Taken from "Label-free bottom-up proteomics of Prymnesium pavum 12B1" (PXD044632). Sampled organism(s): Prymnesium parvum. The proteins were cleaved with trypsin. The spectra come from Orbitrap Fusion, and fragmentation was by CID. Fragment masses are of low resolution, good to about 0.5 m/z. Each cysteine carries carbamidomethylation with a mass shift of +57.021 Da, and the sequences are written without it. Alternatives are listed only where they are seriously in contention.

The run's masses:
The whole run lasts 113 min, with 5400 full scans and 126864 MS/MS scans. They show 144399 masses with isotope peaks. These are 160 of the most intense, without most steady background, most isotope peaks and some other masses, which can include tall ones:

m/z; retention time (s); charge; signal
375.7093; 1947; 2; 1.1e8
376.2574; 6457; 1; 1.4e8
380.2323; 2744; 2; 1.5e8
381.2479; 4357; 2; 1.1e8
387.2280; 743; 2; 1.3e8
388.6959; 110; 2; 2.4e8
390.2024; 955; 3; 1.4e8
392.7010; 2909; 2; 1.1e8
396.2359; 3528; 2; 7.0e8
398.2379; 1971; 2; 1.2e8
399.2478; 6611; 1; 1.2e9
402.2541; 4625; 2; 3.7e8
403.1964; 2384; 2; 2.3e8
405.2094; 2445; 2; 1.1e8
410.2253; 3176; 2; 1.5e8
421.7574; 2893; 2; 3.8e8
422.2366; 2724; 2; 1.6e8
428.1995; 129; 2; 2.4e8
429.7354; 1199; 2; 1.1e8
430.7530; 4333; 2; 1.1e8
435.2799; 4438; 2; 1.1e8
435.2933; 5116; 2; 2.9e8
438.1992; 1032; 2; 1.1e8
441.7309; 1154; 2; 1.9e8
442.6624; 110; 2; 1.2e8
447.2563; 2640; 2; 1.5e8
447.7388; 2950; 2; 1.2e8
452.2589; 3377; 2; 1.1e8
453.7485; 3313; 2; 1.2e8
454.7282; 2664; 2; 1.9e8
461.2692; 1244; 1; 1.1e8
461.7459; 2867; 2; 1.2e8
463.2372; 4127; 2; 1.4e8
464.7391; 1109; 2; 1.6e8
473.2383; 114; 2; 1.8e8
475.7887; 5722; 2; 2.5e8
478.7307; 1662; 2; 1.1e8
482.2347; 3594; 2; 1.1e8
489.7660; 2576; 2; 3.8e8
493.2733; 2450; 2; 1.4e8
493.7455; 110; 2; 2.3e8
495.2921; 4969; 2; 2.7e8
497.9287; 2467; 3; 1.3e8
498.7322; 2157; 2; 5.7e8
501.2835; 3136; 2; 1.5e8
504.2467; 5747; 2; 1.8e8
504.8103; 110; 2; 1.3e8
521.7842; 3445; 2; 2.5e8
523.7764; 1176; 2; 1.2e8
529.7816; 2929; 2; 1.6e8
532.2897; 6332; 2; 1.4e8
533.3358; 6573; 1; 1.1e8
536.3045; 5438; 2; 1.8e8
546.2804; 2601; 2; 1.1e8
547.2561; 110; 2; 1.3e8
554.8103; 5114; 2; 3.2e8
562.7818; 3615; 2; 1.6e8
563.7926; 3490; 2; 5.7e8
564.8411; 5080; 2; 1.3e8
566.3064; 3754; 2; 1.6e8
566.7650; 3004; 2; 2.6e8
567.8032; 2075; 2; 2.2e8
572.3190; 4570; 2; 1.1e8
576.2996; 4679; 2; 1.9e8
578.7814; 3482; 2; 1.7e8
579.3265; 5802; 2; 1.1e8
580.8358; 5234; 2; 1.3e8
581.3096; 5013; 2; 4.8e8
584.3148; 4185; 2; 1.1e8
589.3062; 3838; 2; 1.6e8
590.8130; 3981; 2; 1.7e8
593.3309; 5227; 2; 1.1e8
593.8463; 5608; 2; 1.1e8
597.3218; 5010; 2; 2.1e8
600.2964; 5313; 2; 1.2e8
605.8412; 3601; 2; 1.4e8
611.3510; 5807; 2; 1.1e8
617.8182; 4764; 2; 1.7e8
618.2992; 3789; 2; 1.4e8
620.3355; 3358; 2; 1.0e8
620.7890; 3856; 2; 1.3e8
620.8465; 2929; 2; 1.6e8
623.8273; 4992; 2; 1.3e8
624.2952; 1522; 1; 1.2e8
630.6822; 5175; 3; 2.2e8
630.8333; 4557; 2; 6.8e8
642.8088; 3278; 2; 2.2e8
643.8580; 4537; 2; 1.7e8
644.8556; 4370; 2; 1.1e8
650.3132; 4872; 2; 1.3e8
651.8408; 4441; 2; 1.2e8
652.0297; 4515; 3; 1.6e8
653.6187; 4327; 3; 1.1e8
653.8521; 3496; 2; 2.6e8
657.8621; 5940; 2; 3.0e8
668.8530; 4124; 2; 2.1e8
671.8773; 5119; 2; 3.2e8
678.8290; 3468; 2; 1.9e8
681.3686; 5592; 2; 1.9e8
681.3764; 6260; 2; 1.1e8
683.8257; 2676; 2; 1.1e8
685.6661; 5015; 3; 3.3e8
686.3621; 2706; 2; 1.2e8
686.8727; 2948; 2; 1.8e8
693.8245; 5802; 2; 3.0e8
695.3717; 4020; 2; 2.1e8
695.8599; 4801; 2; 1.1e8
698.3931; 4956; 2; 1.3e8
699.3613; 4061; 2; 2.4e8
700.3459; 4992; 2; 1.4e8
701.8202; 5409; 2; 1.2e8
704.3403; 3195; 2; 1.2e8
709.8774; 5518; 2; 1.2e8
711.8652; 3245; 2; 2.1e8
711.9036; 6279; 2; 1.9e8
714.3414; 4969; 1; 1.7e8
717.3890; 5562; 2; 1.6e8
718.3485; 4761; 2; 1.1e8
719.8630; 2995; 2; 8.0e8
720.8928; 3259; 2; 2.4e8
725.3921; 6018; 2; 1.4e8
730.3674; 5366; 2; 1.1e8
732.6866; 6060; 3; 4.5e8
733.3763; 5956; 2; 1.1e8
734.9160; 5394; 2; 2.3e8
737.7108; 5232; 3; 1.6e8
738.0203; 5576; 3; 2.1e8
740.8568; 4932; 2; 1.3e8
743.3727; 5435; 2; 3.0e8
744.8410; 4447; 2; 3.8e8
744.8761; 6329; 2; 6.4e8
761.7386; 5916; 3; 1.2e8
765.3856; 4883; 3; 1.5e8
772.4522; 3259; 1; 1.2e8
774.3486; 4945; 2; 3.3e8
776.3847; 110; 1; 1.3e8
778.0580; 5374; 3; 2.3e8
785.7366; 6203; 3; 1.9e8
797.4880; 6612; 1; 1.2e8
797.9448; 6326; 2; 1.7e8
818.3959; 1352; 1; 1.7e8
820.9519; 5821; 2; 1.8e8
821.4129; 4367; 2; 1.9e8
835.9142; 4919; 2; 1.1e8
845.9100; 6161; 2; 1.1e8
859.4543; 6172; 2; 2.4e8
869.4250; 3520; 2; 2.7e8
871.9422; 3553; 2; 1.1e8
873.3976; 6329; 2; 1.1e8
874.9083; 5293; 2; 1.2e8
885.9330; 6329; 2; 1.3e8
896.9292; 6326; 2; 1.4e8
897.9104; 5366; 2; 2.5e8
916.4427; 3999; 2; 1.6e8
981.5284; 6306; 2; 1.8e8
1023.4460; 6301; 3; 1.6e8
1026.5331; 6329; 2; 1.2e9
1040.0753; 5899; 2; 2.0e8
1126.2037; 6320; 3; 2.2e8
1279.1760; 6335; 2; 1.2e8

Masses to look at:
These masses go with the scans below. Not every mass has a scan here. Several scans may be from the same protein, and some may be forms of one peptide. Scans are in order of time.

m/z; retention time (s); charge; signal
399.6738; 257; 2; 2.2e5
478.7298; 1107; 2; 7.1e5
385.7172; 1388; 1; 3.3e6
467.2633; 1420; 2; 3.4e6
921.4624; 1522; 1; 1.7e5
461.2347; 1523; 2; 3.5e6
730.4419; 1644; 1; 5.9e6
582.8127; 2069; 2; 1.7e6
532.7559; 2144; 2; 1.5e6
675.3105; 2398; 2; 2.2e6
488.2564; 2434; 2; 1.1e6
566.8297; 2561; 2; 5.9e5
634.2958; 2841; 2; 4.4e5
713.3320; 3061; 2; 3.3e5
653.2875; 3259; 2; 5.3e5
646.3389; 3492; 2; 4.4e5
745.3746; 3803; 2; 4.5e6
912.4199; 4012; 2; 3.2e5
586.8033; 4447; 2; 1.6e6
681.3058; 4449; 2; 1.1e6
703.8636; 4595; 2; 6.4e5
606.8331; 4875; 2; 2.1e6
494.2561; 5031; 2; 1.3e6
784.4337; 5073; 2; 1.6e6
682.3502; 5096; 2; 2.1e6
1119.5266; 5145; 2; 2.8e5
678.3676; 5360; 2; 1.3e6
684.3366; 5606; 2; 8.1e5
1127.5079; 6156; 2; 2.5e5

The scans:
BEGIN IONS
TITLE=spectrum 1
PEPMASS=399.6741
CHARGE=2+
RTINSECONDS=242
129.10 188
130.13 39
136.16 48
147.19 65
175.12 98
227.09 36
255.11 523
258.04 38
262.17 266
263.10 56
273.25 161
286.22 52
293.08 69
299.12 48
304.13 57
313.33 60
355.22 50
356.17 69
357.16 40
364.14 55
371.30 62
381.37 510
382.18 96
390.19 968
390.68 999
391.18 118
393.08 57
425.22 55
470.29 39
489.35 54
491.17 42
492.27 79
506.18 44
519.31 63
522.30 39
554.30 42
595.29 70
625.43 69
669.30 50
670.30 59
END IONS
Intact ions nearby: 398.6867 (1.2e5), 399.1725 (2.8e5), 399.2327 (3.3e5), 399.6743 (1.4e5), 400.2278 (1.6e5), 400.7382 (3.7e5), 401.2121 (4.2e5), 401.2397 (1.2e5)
Best candidate: AGEAYCK - confident, 99%
Peaks accounted for: y1 +K = 147.19, y3 +YC = 470.29, y5 +EA = 670.30, b2 +AG = 129.10, b3 +E = 258.04, b5 +AY = 492.27, precursor-H2O²⁺ = 390.68, immonium Y = 136.16

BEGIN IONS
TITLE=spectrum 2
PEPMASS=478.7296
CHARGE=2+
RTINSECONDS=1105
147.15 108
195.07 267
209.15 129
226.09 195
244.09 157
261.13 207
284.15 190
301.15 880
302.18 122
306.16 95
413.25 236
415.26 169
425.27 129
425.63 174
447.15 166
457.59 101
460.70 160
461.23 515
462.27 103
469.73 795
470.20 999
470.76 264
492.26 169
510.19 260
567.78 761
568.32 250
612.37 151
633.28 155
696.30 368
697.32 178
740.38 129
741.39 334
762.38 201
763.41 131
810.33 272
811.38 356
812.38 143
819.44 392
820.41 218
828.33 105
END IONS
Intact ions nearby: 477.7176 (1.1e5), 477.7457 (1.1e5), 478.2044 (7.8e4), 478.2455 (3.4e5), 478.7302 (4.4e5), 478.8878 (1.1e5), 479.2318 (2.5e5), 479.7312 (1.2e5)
Best candidate: HGESVWNK - confident, 99%
Peaks accounted for: y1 +K = 147.15, y2 +N = 261.13, y3 +W = 447.15, y5 +SV = 633.28, y6 +E = 762.38, y7 +G = 819.44, b2 +HG = 195.07, b5 +ESV = 510.19, b6 +W = 696.30, b7 +N = 810.33, y2-NH3 = 244.09, b3-H2O = 306.16, b5-H2O = 492.26, precursor-H2O²⁺ = 469.73, b6 M+1 = 697.32, y7 M+1 = 820.41

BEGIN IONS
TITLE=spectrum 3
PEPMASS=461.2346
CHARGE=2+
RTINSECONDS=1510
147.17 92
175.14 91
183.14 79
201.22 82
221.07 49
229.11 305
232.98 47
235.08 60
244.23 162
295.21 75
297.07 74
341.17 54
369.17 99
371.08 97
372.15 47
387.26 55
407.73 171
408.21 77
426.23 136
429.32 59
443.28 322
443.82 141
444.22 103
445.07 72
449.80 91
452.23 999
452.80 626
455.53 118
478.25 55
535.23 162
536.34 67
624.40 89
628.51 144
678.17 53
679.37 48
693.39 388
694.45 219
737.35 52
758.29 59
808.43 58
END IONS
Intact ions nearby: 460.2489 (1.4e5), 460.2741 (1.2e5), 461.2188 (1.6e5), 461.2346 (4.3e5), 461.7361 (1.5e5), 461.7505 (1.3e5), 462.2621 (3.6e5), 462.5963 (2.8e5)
Best candidate: LDGTYQPK - confident, 99%
Peaks accounted for: y1 +K = 147.17, y2 +P = 244.23, y4 +YQ = 535.23, y6 +GT = 693.39, y7 +D = 808.43, b2 +LD = 229.11, b4 +GT = 387.26, b4-H2O = 369.17, b7-NH3 = 758.29, a2 = 201.22, precursor-H2O²⁺ = 452.23, y4 M+1 = 536.34, y6 M+1 = 694.45

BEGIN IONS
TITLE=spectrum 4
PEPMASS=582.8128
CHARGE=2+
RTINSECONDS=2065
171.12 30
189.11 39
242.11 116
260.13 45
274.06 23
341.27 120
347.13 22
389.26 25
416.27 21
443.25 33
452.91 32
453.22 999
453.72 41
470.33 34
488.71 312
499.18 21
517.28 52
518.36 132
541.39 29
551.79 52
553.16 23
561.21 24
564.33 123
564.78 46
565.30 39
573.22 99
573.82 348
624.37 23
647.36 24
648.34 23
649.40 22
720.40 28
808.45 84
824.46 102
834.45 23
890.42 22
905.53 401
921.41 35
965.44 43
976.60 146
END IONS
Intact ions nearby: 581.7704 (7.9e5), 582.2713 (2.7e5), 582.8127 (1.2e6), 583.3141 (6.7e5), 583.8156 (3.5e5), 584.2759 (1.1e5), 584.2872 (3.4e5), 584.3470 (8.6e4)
Best candidate: TSAPPVAAEPPK - confident, 99%
Peaks accounted for: y3 +PPK = 341.27, y4 +E = 470.33, y5 +A = 541.39, y8 +PVA = 808.45, y9 +P = 905.53, y10 +A = 976.60, y10²⁺ = 488.71, b2 +TS = 189.11, b3 +A = 260.13, b7 = 624.37, b9 +AE = 824.46, b10 +P = 921.41, b2-H2O = 171.12, b3-H2O = 242.11, y9²⁺ or y4-NH3 = 453.22, precursor-H2O²⁺ = 573.82

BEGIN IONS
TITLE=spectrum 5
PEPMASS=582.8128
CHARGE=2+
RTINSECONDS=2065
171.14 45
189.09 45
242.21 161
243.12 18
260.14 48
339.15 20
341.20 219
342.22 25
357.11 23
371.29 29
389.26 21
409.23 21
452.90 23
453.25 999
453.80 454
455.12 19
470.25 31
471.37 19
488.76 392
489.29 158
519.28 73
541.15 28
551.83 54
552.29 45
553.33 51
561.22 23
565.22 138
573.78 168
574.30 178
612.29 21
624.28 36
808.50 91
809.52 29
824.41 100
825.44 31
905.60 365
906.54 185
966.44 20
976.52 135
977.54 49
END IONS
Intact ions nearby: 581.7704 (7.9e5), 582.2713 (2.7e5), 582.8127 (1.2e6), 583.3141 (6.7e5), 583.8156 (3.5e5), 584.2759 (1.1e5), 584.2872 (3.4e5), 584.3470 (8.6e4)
Same precursor as scan 4 and at about the same time. Shared peaks include scan 4's b9, y3, y4, y5, y8, y9, y10 and y10²⁺.
Best candidate: TSAPPVAAEPPK - confident, 99%
Peaks accounted for: y3 +PPK = 341.20, y4 +E = 470.25, y5 +A = 541.15, y6 +A = 612.29, y8 +PV = 808.50, y9 +P = 905.60, y10 +A = 976.52, y10²⁺ = 488.76, b2 +TS = 189.09, b3 +A = 260.14, b4 +P = 357.11, b6 +PV = 553.33, b7 +A = 624.28, b9 +AE = 824.41, b2-H2O = 171.14, b3-H2O = 242.21, b4-H2O = 339.15, y9²⁺ or y4-NH3 = 453.25, precursor-H2O²⁺ = 573.78, y8 M+1 = 809.52, b9 M+1 = 825.44, y9 M+1 = 906.54, y10 M+1 = 977.54

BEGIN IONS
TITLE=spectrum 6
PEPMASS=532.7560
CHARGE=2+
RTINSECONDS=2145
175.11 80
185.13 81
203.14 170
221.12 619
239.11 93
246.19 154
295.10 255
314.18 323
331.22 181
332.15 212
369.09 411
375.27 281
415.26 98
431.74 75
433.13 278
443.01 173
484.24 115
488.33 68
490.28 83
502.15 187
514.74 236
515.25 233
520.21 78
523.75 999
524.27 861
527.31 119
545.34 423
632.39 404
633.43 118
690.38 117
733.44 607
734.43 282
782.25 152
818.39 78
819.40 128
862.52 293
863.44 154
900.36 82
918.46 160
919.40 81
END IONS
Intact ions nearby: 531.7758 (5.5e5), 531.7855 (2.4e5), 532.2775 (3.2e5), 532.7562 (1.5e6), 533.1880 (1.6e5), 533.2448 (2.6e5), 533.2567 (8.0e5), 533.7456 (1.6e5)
Best candidate: DSETSGLEVK - confident, 99%
Peaks accounted for: y2 +VK = 246.19, y3 +E = 375.27, y4 +L = 488.33, y5 +G = 545.34, y6 +S = 632.39, y7 +T = 733.44, y8 +E = 862.52, y8²⁺ = 431.74, b2 +DS = 203.14, b3 +E = 332.15, b4 +T = 433.13, b5 +S = 520.21, b7 +GL = 690.38, b8 +E = 819.40, b9 +V = 918.46, y5-H2O = 527.31, b2-H2O = 185.13, b3-H2O = 314.18, b4-H2O = 415.26, b5-H2O = 502.15, b9-H2O = 900.36, a2 = 175.11, precursor-H2O²⁺ = 523.75, y6 M+1 = 633.43, y7 M+1 = 734.43, y8 M+1 = 863.44, b9 M+1 = 919.40

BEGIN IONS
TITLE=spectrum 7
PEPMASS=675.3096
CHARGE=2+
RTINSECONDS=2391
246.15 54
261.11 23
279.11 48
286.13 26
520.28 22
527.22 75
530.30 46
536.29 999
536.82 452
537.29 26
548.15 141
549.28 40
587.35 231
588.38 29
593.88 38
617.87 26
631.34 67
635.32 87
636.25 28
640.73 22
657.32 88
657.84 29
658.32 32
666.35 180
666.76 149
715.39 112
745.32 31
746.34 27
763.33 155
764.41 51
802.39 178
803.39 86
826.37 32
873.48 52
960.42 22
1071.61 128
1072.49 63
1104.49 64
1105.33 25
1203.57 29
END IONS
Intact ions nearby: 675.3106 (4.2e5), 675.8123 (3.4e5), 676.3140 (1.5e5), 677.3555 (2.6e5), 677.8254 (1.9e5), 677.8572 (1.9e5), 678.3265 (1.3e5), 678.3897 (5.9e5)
Best candidate: YDPTASQPEDVK - confident, 99%
Peaks accounted for: y2 +VK = 246.15, y5 +PED = 587.35, y6 +Q = 715.39, y7 +S = 802.39, y8 +A = 873.48, y10 +PT = 1071.61, y10²⁺ = 536.29, y11²⁺ +D = 593.88, b2 +YD = 279.11, b5 +PTA = 548.15, b6 +S = 635.32, b7 +Q = 763.33, b10 +PED = 1104.49, b11 +V = 1203.57, b2-H2O = 261.11, b5-H2O = 530.30, b7-H2O = 745.32, a5 = 520.28, precursor-H2O²⁺ = 666.35, b5 M+1 = 549.28, y5 M+1 = 588.38, b6 M+1 = 636.25, b7 M+1 = 764.41, y7 M+1 = 803.39, y10 M+1 = 1072.49, b10 M+1 = 1105.33

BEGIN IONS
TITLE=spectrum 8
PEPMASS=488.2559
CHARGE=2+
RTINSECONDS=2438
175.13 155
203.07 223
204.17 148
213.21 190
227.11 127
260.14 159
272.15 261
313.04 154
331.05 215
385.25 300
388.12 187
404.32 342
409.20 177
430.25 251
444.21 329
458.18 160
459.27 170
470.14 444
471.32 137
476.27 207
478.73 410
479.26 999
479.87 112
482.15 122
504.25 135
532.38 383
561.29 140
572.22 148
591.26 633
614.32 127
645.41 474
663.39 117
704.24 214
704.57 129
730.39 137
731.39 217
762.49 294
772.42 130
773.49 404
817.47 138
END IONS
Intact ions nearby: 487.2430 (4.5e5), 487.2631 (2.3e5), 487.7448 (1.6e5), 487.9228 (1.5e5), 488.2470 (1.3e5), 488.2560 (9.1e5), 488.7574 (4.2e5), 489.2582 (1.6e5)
Best candidate: SDGALQSLGK - confident, 99%
Peaks accounted for: y2 +GK = 204.17, y4 +SL = 404.32, y5 +Q = 532.38, y6 +L = 645.41, y8 +GA = 773.49, b2 +SD = 203.07, b3 +G = 260.14, b4 +A = 331.05, b5 +L = 444.21, b6 +Q = 572.22, b8 +SL = 772.42, a2 = 175.13, precursor-H2O²⁺ = 479.26

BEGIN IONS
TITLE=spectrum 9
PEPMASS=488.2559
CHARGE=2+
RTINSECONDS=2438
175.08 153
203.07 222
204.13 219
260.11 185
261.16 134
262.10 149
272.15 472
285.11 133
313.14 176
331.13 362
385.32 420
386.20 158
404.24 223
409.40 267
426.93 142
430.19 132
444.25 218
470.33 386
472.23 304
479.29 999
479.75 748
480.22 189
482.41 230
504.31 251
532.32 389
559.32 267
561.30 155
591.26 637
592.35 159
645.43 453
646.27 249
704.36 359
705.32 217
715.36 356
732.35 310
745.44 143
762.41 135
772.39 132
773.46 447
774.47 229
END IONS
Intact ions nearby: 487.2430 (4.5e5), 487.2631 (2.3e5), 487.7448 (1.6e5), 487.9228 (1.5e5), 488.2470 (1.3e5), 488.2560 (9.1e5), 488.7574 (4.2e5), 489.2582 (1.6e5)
The same precursor as scan 8 and at about the same time. The peaks in common include scan 8's b4, b5, b8, y2, y4, y5, y6 and y8.
Best candidate: SDGALQSLGK - confident, 99%
Peaks accounted for: y2 +GK = 204.13, y4 +SL = 404.24, y5 +Q = 532.32, y6 +L = 645.43, y8 +GA = 773.46, b2 +SD = 203.07, b3 +G = 260.11, b4 +A = 331.13, b5 +L = 444.25, b8 +QSL = 772.39, b4-H2O = 313.14, a2 = 175.08, precursor-H2O²⁺ = 479.29, y6 M+1 = 646.27, y8 M+1 = 774.47

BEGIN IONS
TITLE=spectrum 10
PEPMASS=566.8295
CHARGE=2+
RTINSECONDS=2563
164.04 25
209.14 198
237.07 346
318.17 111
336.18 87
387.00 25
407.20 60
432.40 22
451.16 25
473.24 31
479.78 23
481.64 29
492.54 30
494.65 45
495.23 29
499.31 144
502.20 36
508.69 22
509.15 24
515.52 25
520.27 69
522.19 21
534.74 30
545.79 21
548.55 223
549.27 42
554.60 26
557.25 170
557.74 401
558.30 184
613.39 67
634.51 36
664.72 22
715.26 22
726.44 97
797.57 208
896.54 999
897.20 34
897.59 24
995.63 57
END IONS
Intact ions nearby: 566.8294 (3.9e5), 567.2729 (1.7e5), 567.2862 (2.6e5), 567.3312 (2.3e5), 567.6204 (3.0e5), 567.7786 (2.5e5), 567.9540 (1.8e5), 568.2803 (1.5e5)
Best candidate: HVVALNPNLR - confident, 99%
Peaks accounted for: y4 = 499.31, y5 +N = 613.39, y6 +L = 726.44, y7 +A = 797.57, y8 +V = 896.54, y9 +V = 995.63, b2 +HV = 237.07, b3 +V = 336.18, b4 +A = 407.20, b5 +L = 520.27, b6 +N = 634.51, b3-H2O = 318.17, a2 = 209.14, precursor-H2O²⁺ = 557.74

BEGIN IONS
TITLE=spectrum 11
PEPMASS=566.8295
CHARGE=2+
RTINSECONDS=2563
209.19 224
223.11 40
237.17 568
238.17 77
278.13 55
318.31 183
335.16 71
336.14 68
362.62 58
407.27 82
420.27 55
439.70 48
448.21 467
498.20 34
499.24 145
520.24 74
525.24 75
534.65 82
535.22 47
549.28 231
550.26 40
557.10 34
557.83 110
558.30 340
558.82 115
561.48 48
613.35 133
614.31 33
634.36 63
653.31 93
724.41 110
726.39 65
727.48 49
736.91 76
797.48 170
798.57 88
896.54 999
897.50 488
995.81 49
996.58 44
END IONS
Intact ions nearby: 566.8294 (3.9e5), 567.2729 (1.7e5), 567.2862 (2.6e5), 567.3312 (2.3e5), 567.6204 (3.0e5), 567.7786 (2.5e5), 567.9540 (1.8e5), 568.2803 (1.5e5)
The same precursor as scan 10 and at about the same time. The peaks in common include scan 10's b4, b5, b6, y4, y5, y6, y7 and y8.
Best candidate: HVVALNPNLR - confident, 99%
Peaks accounted for: y4 = 499.24, y5 +N = 613.35, y6 +L = 726.39, y7 +A = 797.48, y8 +V = 896.54, b2 +HV = 237.17, b4 +VA = 407.27, b5 +L = 520.24, b6 +N = 634.36, a2 = 209.19, precursor-H2O²⁺ = 558.30, y5 M+1 = 614.31, y7 M+1 = 798.57, y8 M+1 = 897.50

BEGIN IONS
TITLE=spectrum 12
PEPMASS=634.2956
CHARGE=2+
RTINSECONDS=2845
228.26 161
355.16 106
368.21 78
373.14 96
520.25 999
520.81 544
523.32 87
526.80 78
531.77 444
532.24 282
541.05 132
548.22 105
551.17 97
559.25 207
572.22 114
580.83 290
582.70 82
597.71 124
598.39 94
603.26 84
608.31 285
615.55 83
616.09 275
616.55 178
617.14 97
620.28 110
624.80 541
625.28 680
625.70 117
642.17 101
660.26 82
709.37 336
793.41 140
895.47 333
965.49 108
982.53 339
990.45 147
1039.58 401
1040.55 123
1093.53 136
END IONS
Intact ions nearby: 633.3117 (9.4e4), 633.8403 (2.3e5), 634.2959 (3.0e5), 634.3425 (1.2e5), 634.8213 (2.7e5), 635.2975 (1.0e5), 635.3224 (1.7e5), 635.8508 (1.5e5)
Best candidate: GDLSGETGYNVR - confident, 99%
Peaks accounted for: y4 = 551.17, y5 +G = 608.31, y6 +T = 709.37, y8 +GE = 895.47, y9 +S = 982.53, y10²⁺ +L = 548.22, b4 = 373.14, b6 +GE = 559.25, b7 +T = 660.26, b11 = 1093.53, y9-NH3 = 965.49, b4-H2O = 355.16, precursor-H2O²⁺ = 625.28

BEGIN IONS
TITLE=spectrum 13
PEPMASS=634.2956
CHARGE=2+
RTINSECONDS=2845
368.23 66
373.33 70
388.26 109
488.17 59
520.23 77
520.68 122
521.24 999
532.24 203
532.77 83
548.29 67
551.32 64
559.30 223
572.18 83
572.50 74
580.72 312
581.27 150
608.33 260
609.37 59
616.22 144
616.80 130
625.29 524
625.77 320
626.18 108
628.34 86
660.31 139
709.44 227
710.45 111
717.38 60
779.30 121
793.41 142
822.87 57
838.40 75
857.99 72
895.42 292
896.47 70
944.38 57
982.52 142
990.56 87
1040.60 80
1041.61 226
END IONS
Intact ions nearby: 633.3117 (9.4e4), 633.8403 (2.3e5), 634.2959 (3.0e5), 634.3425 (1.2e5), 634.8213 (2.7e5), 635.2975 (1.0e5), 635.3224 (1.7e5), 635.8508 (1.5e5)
Same precursor as scan 12 and at about the same time. The peaks in common include that scan's b6, b7, y4, y5, y6, y8, y9 and y10²⁺.
Best candidate: GDLSGETGYNVR - confident, 99%
Peaks accounted for: y3 +NVR = 388.26, y4 +Y = 551.32, y5 +G = 608.33, y6 +T = 709.44, y7 +E = 838.40, y8 +G = 895.42, y9 +S = 982.52, y10²⁺ +L = 548.29, b4 = 373.33, b6 +GE = 559.30, b7 +T = 660.31, b8 +G = 717.38, precursor-H2O²⁺ = 625.29, y5 M+1 = 609.37, y6 M+1 = 710.45, y8 M+1 = 896.47

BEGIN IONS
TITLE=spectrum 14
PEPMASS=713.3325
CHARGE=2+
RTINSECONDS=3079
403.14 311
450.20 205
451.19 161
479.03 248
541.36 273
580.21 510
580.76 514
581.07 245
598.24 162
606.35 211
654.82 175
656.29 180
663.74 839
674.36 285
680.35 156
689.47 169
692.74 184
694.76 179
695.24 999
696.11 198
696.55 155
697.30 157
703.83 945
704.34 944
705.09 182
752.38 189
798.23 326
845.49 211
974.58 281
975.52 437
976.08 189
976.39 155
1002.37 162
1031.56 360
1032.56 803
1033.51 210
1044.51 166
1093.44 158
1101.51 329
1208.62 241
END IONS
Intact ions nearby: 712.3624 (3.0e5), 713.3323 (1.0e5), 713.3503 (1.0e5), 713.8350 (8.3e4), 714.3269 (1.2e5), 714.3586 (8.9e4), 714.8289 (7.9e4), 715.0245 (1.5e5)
Best candidate: VPQGYEGNTFDAK - confident, 99%
Peaks accounted for: y6 = 695.24, y7 +G = 752.38, y9 +YE = 1044.51, y10 +G = 1101.51, y12²⁺ +PQ = 663.74, b6 = 674.36, b8 +GN = 845.49, b10 +TF = 1093.44, b11 +D = 1208.62, b6-H2O = 656.29, precursor-H2O²⁺ = 704.34, y6 M+1 = 696.11

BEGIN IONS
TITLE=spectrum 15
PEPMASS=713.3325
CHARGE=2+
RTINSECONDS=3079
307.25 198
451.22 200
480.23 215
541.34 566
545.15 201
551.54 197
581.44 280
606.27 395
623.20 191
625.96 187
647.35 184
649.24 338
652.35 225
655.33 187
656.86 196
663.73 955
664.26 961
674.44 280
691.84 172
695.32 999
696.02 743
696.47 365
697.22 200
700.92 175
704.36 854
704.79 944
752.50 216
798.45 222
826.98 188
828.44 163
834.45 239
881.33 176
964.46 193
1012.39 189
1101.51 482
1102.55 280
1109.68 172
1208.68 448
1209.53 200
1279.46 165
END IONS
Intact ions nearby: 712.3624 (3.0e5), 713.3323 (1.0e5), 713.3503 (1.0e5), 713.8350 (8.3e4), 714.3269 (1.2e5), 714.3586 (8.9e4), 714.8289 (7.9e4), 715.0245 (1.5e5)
The same precursor as scan 14 and at about the same time. The peaks in common include scan 14's b6, b11, y6, y7 and y10.
Best candidate: VPQGYEGNTFDAK - confident, 99%
Peaks accounted for: y4 = 480.23, y5 +T = 581.44, y6 +N = 695.32, y7 +G = 752.50, y8 +E = 881.33, y10 +GY = 1101.51, y10²⁺ = 551.54, y12²⁺ +PQ = 664.26, b5 = 545.15, b6 +E = 674.44, b11 = 1208.68, b12 +A = 1279.46, b3-H2O = 307.25, b8-NH3 = 828.44, precursor-H2O²⁺ = 704.79, y10 M+1 = 1102.55, b11 M+1 = 1209.53

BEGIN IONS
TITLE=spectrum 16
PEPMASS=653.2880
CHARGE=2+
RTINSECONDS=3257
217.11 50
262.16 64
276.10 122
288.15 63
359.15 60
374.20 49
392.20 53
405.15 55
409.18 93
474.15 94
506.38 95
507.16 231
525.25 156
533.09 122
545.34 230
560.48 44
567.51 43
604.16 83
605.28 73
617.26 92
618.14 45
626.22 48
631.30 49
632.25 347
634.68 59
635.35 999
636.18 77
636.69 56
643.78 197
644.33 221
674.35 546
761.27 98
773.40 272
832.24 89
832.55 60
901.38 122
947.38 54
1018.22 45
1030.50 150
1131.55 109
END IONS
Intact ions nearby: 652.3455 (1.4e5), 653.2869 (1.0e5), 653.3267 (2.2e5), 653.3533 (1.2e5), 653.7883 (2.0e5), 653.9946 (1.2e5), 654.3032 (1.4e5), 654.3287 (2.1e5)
Best candidate: DCEQVEADALR - confident, 99%
Peaks accounted for: y2 +LR = 288.15, y3 +A = 359.15, y4 +D = 474.15, y5 +A = 545.34, y6 +E = 674.35, y7 +V = 773.40, y8 +Q = 901.38, y9 +E = 1030.50, b2 +DC = 276.10, b3 +E = 405.15, b4 +Q = 533.09, b5 +V = 632.25, b6 +E = 761.27, b7 +A = 832.24, b8 +D = 947.38, b9 +A = 1018.22, b10 +L = 1131.55, a5 = 604.16, precursor-H2O²⁺ = 644.33

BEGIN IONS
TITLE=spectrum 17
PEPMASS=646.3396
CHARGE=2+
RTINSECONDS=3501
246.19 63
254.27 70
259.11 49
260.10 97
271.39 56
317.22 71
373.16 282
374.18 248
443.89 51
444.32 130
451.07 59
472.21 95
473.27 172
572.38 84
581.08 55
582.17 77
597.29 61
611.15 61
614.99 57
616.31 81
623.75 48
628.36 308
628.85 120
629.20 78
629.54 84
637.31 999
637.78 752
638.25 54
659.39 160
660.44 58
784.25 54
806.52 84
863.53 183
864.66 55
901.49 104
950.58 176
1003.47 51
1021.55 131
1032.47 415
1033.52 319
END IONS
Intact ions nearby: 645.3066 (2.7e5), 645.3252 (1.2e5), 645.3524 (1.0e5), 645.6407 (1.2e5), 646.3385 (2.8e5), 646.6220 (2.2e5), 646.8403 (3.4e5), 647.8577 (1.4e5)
Best candidate: QAAASGFSVVGAAR - confident, 99%
Peaks accounted for: y2 +AR = 246.19, y3 +A = 317.22, y5 +VG = 473.27, y6 +V = 572.38, y7 +S = 659.39, y8 +F = 806.52, y9 +G = 863.53, y10 +S = 950.58, y11 +A = 1021.55, y11-H2O = 1003.47, b3-NH3 = 254.27, b7-NH3 = 616.31, b10-NH3 = 901.49, precursor-H2O²⁺ = 637.31, y7 M+1 = 660.44, y9 M+1 = 864.66

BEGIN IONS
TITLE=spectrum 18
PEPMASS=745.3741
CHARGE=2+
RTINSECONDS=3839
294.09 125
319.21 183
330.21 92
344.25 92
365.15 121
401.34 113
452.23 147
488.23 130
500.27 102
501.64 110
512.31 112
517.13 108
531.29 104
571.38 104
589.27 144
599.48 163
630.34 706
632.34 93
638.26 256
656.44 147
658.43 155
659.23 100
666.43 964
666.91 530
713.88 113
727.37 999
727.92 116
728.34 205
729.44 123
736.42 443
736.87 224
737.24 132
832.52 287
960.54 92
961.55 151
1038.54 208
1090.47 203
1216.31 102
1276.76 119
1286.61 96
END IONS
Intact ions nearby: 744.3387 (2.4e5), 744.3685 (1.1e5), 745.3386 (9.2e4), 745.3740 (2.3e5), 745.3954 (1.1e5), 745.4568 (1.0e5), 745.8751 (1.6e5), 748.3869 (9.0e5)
Best candidate: TIDAQEQDTSLLR - confident, 99%
Peaks accounted for: y4 = 488.23, y5 +T = 589.27, y7 +QD = 832.52, y8 +E = 961.55, y11²⁺ +DAQ = 638.26, b3 +TID = 330.21, b6 +AQE = 658.43, y5-H2O = 571.38, b5-NH3 = 512.31, y3 or b4 = 401.34, precursor-H2O²⁺ = 736.42

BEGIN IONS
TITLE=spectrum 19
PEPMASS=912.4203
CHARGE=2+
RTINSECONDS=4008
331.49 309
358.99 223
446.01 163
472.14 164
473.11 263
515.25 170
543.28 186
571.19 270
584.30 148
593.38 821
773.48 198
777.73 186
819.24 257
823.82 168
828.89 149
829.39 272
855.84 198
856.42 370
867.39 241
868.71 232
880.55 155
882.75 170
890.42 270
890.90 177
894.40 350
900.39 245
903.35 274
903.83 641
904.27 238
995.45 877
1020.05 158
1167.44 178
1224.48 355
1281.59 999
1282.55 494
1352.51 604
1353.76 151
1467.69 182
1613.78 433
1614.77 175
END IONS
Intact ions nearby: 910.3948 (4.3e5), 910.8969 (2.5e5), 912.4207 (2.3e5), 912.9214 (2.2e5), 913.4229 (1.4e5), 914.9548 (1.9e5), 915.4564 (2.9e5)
Best candidate: LPFNAGGGDSESVTSETR - fairly confident, 90%
Peaks accounted for: y5 = 593.38, y9 = 995.45, y11 +GD = 1167.44, y11²⁺ = 584.30, y12 +G = 1224.48, y13 +G = 1281.59, y14 +A = 1352.51, y16 +FN = 1613.78, y17²⁺ +P = 855.84, b4 = 472.14, b5 +A = 543.28, b9 = 829.39, y8-H2O = 890.42, a5 = 515.25, precursor-H2O²⁺ = 903.83, y13 M+1 = 1282.55, y16 M+1 = 1614.77

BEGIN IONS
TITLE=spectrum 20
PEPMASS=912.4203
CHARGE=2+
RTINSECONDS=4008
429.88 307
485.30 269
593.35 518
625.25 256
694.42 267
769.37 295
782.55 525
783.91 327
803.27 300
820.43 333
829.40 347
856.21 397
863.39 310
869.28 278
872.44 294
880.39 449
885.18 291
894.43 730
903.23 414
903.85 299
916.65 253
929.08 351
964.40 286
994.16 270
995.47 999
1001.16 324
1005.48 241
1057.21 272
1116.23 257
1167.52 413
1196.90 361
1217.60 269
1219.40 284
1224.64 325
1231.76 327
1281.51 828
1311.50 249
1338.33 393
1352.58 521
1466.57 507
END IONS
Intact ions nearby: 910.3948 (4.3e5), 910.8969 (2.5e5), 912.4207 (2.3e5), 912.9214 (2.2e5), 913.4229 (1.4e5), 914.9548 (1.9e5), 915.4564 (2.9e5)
The same precursor as scan 19 and at about the same time. The peaks in common include scan 19's b9, y5, y9, y11, y12, y13, y14 and y17²⁺.
Best candidate: LPFNAGGGDSESVTSETR - confident, 99%
Peaks accounted for: y5 = 593.35, y9 = 995.47, y11 +GD = 1167.52, y12 +G = 1224.64, y13 +G = 1281.51, y14 +A = 1352.58, y15 +N = 1466.57, y17²⁺ +PF = 856.21, b9 = 829.40, precursor-H2O²⁺ = 903.23

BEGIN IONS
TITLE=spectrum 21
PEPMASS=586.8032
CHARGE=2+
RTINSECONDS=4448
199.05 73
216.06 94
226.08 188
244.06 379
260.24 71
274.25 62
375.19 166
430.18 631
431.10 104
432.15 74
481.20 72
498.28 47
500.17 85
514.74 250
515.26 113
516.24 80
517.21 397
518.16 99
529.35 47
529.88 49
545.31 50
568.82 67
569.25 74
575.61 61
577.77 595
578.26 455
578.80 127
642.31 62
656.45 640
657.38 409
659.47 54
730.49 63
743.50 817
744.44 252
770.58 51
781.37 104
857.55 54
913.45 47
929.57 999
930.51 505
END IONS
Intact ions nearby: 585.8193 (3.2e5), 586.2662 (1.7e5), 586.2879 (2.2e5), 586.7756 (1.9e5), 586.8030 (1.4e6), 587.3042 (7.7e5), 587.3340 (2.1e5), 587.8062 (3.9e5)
Best candidate: NEWSPALTVR - confident, 99%
Peaks accounted for: y2 +VR = 274.25, y3 +T = 375.19, y6 +PAL = 656.45, y7 +S = 743.50, y8 +W = 929.57, y9²⁺ +E = 529.88, b2 +NE = 244.06, b3 +W = 430.18, b4 +S = 517.21, b2-H2O = 226.08, b4-NH3 = 500.17, b7-NH3 = 781.37, a2 = 216.06, precursor-H2O²⁺ = 577.77, b3 M+1 = 431.10, b4 M+1 = 518.16, y7 M+1 = 744.44, y8 M+1 = 930.51

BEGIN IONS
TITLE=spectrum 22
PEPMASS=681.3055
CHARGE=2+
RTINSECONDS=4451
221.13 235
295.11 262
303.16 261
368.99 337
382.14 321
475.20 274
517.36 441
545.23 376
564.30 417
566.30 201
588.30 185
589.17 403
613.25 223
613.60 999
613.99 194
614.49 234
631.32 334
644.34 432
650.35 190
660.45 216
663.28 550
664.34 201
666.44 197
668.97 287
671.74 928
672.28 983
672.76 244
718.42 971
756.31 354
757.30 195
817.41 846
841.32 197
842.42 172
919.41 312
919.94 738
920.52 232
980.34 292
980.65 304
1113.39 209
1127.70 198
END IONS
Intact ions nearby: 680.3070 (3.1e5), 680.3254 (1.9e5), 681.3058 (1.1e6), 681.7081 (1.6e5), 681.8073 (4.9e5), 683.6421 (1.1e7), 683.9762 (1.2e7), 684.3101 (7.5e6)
Best candidate: SFFYVENGDQR - confident, 99%
Peaks accounted for: y2 +QR = 303.16, y4 +GD = 475.20, y5 +N = 589.17, y5²⁺ = 295.11, y6 +E = 718.42, y7 +V = 817.41, y8 +Y = 980.34, y9²⁺ +F = 564.30, b3 +SFF = 382.14, b4 +Y = 545.23, b5 +V = 644.34, precursor-H2O²⁺ = 672.28

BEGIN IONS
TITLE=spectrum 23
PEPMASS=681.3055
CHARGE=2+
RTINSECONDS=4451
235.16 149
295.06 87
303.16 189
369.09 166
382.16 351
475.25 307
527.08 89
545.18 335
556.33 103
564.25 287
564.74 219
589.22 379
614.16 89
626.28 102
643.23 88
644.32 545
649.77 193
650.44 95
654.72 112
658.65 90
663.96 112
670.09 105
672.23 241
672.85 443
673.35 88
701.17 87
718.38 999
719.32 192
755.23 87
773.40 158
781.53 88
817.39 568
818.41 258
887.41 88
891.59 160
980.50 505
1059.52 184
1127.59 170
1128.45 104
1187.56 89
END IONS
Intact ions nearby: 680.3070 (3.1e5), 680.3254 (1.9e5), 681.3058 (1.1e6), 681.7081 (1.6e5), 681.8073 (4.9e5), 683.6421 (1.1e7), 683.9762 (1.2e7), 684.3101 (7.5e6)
The same precursor as scan 22 and at about the same time. Shared peaks include scan 22's y2, y4, y5, y5²⁺, y6, y7, y8 and y9²⁺.
Best candidate: SFFYVENGDQR - confident, 99%
Peaks accounted for: y2 +QR = 303.16, y4 +GD = 475.25, y5 +N = 589.22, y5²⁺ = 295.06, y6 +E = 718.38, y7 +V = 817.39, y8 +Y = 980.50, y9 +F = 1127.59, y9²⁺ = 564.25, b2 +SF = 235.16, b3 +F = 382.16, b4 +Y = 545.18, b5 +V = 644.32, b6 +E = 773.40, b7 +N = 887.41, b9 +GD = 1059.52, b10 +Q = 1187.56, b5-H2O = 626.28, precursor-H2O²⁺ = 672.23, y6 M+1 = 719.32, y7 M+1 = 818.41, y9 M+1 = 1128.45

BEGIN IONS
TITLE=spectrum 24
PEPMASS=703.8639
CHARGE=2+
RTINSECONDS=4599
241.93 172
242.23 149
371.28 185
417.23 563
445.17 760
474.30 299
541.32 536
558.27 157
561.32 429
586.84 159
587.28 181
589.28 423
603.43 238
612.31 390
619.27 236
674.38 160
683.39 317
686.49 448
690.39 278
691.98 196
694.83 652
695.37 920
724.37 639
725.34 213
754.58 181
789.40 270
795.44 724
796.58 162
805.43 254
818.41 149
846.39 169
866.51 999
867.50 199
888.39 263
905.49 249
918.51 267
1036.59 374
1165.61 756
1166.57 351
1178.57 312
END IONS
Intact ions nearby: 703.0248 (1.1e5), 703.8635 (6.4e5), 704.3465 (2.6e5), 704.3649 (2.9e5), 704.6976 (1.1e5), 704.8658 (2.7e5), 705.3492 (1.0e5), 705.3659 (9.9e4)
Best candidate: IQEGLAAYSGELR - confident, 99%
Peaks accounted for: y3 +ELR = 417.23, y4 +G = 474.30, y5 +S = 561.32, y6 +Y = 724.37, y7 +A = 795.44, y8 +A = 866.51, y10 +GL = 1036.59, y11 +E = 1165.61, b2 +IQ = 242.23, b3 +E = 371.28, b5 +GL = 541.32, b6 +A = 612.31, b7 +A = 683.39, b8 +Y = 846.39, a9 = 905.49, precursor-H2O²⁺ = 694.83, y6 M+1 = 725.34, y7 M+1 = 796.58, y8 M+1 = 867.50, y11 M+1 = 1166.57

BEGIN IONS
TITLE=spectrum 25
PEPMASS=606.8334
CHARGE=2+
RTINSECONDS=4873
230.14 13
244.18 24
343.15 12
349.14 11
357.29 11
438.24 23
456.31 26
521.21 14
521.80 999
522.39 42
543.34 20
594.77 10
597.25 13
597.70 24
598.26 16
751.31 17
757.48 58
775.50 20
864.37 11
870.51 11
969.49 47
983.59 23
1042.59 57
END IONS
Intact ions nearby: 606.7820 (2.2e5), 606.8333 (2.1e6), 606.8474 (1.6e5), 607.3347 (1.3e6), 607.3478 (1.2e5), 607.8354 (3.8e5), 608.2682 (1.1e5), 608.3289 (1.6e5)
Best candidate: AVPGLTMGEIPK - fairly confident, 90%
Peaks accounted for: y2 +PK = 244.18, y3 +I = 357.29, y5 +GE = 543.34, y7 +TM = 775.50, y10 +PGL = 1042.59, y10²⁺ = 521.80, b5 = 438.24, b10 = 969.49, y7-H2O = 757.48, y8-H2O = 870.51

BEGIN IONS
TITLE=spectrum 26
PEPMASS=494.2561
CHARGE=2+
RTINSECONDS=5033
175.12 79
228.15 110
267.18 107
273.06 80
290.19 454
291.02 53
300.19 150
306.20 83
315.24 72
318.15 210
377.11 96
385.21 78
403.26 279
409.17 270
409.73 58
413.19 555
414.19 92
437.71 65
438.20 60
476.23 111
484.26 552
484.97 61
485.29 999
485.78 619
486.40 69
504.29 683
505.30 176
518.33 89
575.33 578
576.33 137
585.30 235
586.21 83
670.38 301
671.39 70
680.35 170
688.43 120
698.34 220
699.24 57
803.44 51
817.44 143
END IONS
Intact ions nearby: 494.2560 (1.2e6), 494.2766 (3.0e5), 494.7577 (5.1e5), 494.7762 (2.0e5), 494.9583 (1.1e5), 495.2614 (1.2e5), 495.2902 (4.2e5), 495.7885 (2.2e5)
Best candidate: (ac)-AADLATLDR - confident, 99%
Peaks accounted for: y1 +R = 175.12, y2 +D = 290.19, y3 +L = 403.26, y4 +T = 504.29, y5 +A = 575.33, y6 +L = 688.43, y7 +D = 803.44, y8²⁺ +A = 437.71, b3 +(ac)-AAD = 300.19, b4 +L = 413.19, b5 +A = 484.26, b6 +T = 585.30, b7 +L = 698.34, y2-NH3 = 273.06, b7-H2O = 680.35, precursor-H2O²⁺ = 485.29, b4 M+1 = 414.19, y4 M+1 = 505.30, y5 M+1 = 576.33, b6 M+1 = 586.21, b7 M+1 = 699.24

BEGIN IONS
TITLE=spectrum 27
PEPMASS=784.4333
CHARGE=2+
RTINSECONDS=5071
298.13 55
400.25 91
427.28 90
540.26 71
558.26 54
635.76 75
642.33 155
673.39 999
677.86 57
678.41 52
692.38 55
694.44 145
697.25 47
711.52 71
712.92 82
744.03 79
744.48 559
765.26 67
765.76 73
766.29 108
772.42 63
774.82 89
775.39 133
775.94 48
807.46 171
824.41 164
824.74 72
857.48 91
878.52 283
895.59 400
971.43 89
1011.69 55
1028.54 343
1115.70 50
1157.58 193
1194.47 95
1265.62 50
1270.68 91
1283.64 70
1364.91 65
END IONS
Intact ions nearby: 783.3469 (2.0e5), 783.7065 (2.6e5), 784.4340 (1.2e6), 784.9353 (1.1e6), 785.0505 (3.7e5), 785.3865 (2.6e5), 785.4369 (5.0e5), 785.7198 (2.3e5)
Best candidate: EAAPRWLSAAIVQR - tentative, 60%
Peaks accounted for: y7 = 744.48, y8 +L = 857.48, b7 = 824.41, b12 = 1265.62, b6-NH3 = 694.44, b7-NH3 = 807.46, precursor-H2O²⁺ = 775.39

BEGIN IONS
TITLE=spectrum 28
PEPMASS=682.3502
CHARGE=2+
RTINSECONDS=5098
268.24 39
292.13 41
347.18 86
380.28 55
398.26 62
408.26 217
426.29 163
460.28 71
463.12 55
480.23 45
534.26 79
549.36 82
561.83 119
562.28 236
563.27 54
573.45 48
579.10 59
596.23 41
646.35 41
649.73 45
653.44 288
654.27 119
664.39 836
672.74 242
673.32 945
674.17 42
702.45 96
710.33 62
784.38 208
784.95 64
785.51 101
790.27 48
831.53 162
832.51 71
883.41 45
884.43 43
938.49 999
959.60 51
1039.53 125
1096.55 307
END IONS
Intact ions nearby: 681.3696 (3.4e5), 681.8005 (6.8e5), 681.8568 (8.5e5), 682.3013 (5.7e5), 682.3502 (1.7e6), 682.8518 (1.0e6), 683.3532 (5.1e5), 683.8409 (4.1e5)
Best candidate: GPIGTPYEGGIFR - fairly confident, 90%
Peaks accounted for: y5 = 549.36, y8 +PYE = 938.49, y9 +T = 1039.53, y10 +G = 1096.55, b3 +GPI = 268.24, b5 +GT = 426.29, b5-H2O = 408.26, a5 = 398.26, precursor-H2O²⁺ = 673.32

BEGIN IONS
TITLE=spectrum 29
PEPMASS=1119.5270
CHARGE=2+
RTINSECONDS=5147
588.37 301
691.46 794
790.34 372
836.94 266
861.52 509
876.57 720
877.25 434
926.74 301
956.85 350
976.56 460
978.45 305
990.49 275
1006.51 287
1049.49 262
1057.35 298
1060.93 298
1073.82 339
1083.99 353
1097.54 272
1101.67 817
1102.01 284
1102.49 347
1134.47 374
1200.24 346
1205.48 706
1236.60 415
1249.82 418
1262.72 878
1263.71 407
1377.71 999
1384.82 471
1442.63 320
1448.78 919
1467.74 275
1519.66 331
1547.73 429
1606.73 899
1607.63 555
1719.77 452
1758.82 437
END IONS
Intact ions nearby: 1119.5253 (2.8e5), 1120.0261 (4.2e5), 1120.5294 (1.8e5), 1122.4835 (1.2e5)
Best candidate: ASSCILSAADGSELNATQLDSK - confident, 99%
Peaks accounted for: y6 = 691.46, y8 +NA = 876.57, y12 = 1262.72, y13 +D = 1377.71, y14 +A = 1448.78, y15 +A = 1519.66, y16 +S = 1606.73, y17 +L = 1719.77, b8 = 790.34, b9 +A = 861.52, b10 +D = 976.56, b16 = 1547.73, y12 M+1 = 1263.71, y16 M+1 = 1607.63

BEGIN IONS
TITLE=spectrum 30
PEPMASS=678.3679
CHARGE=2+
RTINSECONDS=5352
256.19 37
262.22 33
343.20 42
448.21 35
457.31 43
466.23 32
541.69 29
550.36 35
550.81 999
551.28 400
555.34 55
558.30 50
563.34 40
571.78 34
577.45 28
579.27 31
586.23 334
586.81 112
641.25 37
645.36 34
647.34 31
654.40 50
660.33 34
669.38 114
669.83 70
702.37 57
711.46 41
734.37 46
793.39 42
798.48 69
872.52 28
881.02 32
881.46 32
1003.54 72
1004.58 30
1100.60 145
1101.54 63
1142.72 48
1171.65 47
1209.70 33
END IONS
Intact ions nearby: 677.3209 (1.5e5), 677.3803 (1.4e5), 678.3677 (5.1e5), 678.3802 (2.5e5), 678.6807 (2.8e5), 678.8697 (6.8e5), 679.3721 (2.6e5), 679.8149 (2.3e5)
Best candidate: LAAPPLLTMDASR - confident, 99%
Peaks accounted for: y2 +SR = 262.22, y4 +DA = 448.21, y5 +M = 579.27, y7 +LT = 793.39, y9 +PL = 1003.54, y10 +P = 1100.60, y10²⁺ = 550.81, y11 +A = 1171.65, y11²⁺ = 586.23, b3 +LAA = 256.19, b6 +PPL = 563.34, precursor-H2O²⁺ = 669.38, y9 M+1 = 1004.58, y10 M+1 = 1101.54

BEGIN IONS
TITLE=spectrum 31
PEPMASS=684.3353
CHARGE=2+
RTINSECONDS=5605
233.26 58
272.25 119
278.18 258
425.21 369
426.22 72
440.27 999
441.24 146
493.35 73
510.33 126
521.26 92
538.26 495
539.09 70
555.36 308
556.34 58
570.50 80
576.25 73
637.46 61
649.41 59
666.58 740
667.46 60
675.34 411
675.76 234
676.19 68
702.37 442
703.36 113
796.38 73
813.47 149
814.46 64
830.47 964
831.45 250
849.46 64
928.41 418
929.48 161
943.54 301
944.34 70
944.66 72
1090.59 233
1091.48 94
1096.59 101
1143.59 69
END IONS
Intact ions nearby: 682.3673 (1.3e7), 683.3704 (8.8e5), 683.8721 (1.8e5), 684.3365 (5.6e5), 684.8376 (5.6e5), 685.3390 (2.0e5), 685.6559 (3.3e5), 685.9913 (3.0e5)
Best candidate: YNFIQFDPAPR - confident, 99%
Peaks accounted for: y2 +PR = 272.25, y4 +PA = 440.27, y5 +D = 555.36, y6 +F = 702.37, y7 +Q = 830.47, y8 +I = 943.54, y9 +F = 1090.59, b2 +YN = 278.18, b3 +F = 425.21, b4 +I = 538.26, b6 +QF = 813.47, b7 +D = 928.41, b9 +PA = 1096.59, b4-NH3 = 521.26, b5-NH3 = 649.41, b6-NH3 = 796.38, a4 = 510.33, precursor-H2O²⁺ = 675.34, b3 M+1 = 426.22, y4 M+1 = 441.24, b4 M+1 = 539.09, y5 M+1 = 556.34, y6 M+1 = 703.36, b6 M+1 = 814.46, y7 M+1 = 831.45, b7 M+1 = 929.48, y9 M+1 = 1091.48

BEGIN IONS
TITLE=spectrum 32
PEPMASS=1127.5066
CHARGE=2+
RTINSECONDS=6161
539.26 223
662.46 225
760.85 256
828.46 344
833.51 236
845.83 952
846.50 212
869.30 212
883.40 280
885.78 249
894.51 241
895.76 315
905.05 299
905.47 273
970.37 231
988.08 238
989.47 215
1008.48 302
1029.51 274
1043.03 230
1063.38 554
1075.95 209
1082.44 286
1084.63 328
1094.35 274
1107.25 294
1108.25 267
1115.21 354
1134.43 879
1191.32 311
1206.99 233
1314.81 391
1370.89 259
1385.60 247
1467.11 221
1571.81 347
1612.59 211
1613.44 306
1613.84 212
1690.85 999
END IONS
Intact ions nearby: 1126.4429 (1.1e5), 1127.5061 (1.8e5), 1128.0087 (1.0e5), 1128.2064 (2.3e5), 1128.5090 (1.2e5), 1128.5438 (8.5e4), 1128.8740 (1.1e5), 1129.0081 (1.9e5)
Best candidate: none found

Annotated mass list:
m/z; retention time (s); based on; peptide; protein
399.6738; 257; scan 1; AGEAYCK; C2 domain-containing protein (A0AB34JJC5)
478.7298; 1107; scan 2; HGESVWNK; C2 domain-containing protein (A0AB34JJC5)
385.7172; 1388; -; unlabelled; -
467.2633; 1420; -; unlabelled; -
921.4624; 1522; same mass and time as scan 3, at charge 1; LDGTYQPK; RRM domain-containing protein (A0AB34ISK9)
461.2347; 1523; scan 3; LDGTYQPK; RRM domain-containing protein (A0AB34ISK9)
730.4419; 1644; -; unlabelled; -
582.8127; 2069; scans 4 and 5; TSAPPVAAEPPK; RRM domain-containing protein (A0AB34ISK9)
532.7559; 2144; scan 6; DSETSGLEVK; E2 ubiquitin-conjugating enzyme (A0AB34JGE5)
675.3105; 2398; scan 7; YDPTASQPEDVK; MsrB domain-containing protein (A0AB34JS40)
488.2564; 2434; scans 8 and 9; SDGALQSLGK; Uncharacterized protein (A0AB34J3F0)
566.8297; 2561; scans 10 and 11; HVVALNPNLR; C2 domain-containing protein (A0AB34JJC5)
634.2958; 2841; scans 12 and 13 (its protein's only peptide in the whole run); GDLSGETGYNVR; ODAD1 central coiled coil region domain-containing protein (A0AB34KBB1) (rests on one peptide)
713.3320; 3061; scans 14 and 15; VPQGYEGNTFDAK; Uncharacterized protein (A0AB34J3F0)
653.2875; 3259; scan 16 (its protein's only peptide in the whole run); DCEQVEADALR; COX assembly mitochondrial protein (A0AB34K8K9) (rests on one peptide)
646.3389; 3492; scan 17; QAAASGFSVVGAAR; Uncharacterized protein (A0AB34J3F0)
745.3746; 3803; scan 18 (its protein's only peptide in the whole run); TIDAQEQDTSLLR; G domain-containing protein (A0AB34IUU7) (rests on one peptide)
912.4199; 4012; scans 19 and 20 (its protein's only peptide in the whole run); LPFNAGGGDSESVTSETR; Uncharacterized protein (A0AB34K5Q3) (rests on one peptide)
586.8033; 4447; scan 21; NEWSPALTVR; E2 ubiquitin-conjugating enzyme (A0AB34JGE5)
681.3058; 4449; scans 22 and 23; SFFYVENGDQR; Rho-GAP domain-containing protein (A0AB34IFJ1)
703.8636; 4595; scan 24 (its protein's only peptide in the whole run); IQEGLAAYSGELR; DUF3829 domain-containing protein (A0AB34K9E5) (rests on one peptide)
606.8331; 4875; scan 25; AVPGLTMGEIPK; MsrB domain-containing protein (A0AB34JS40)
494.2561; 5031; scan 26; (ac)-AADLATLDR; Serine/threonine-protein phosphatase (A0AB34K3S0)
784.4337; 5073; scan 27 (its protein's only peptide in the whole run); EAAPRWLSAAIVQR (uncertain); PDZ domain-containing protein (A0AB34J9A2), if the peptide is right (rests on one peptide)
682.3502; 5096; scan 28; GPIGTPYEGGIFR; E2 ubiquitin-conjugating enzyme (A0AB34JGE5)
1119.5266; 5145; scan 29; ASSCILSAADGSELNATQLDSK; C2 domain-containing protein (A0AB34JJC5)
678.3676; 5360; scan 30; LAAPPLLTMDASR; Uncharacterized protein (A0AB34IQS6)
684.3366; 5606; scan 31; YNFIQFDPAPR; Serine/threonine-protein phosphatase (A0AB34K3S0)
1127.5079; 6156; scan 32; unlabelled; -

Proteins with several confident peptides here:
- Scans 1, 2, 10, 11 and 29: 4 peptides of C2 domain-containing protein (AB1Y20_021316, A0AB34JJC5). These scans cover residues 149-155, 175-182, 249-258 and 361-382 of its 417 residues.
- Scans 3, 4 and 5: 2 peptides of RRM domain-containing protein (AB1Y20_010850, A0AB34ISK9). These scans cover residues 95-102 and 131-142 of its 235 residues.
- Scans 6, 21 and 28: 3 peptides of E2 ubiquitin-conjugating enzyme (AB1Y20_022471, A0AB34JGE5). These scans cover residues 17-26, 42-54 and 95-104 of its 192 residues.
- Scans 7 and 25: 2 peptides of MsrB domain-containing protein (AB1Y20_018734, A0AB34JS40). These scans cover residues 174-197 of its 197 residues.
- Scans 8, 9, 14, 15 and 17: 3 peptides of Uncharacterized protein (AB1Y20_006028, A0AB34J3F0). These scans cover residues 44-67 and 384-396 of its 528 residues.
- Scans 26 and 31: 2 peptides of Serine/threonine-protein phosphatase (AB1Y20_009238, A0AB34K3S0). These scans cover residues 2-10 and 281-291 of its 306 residues.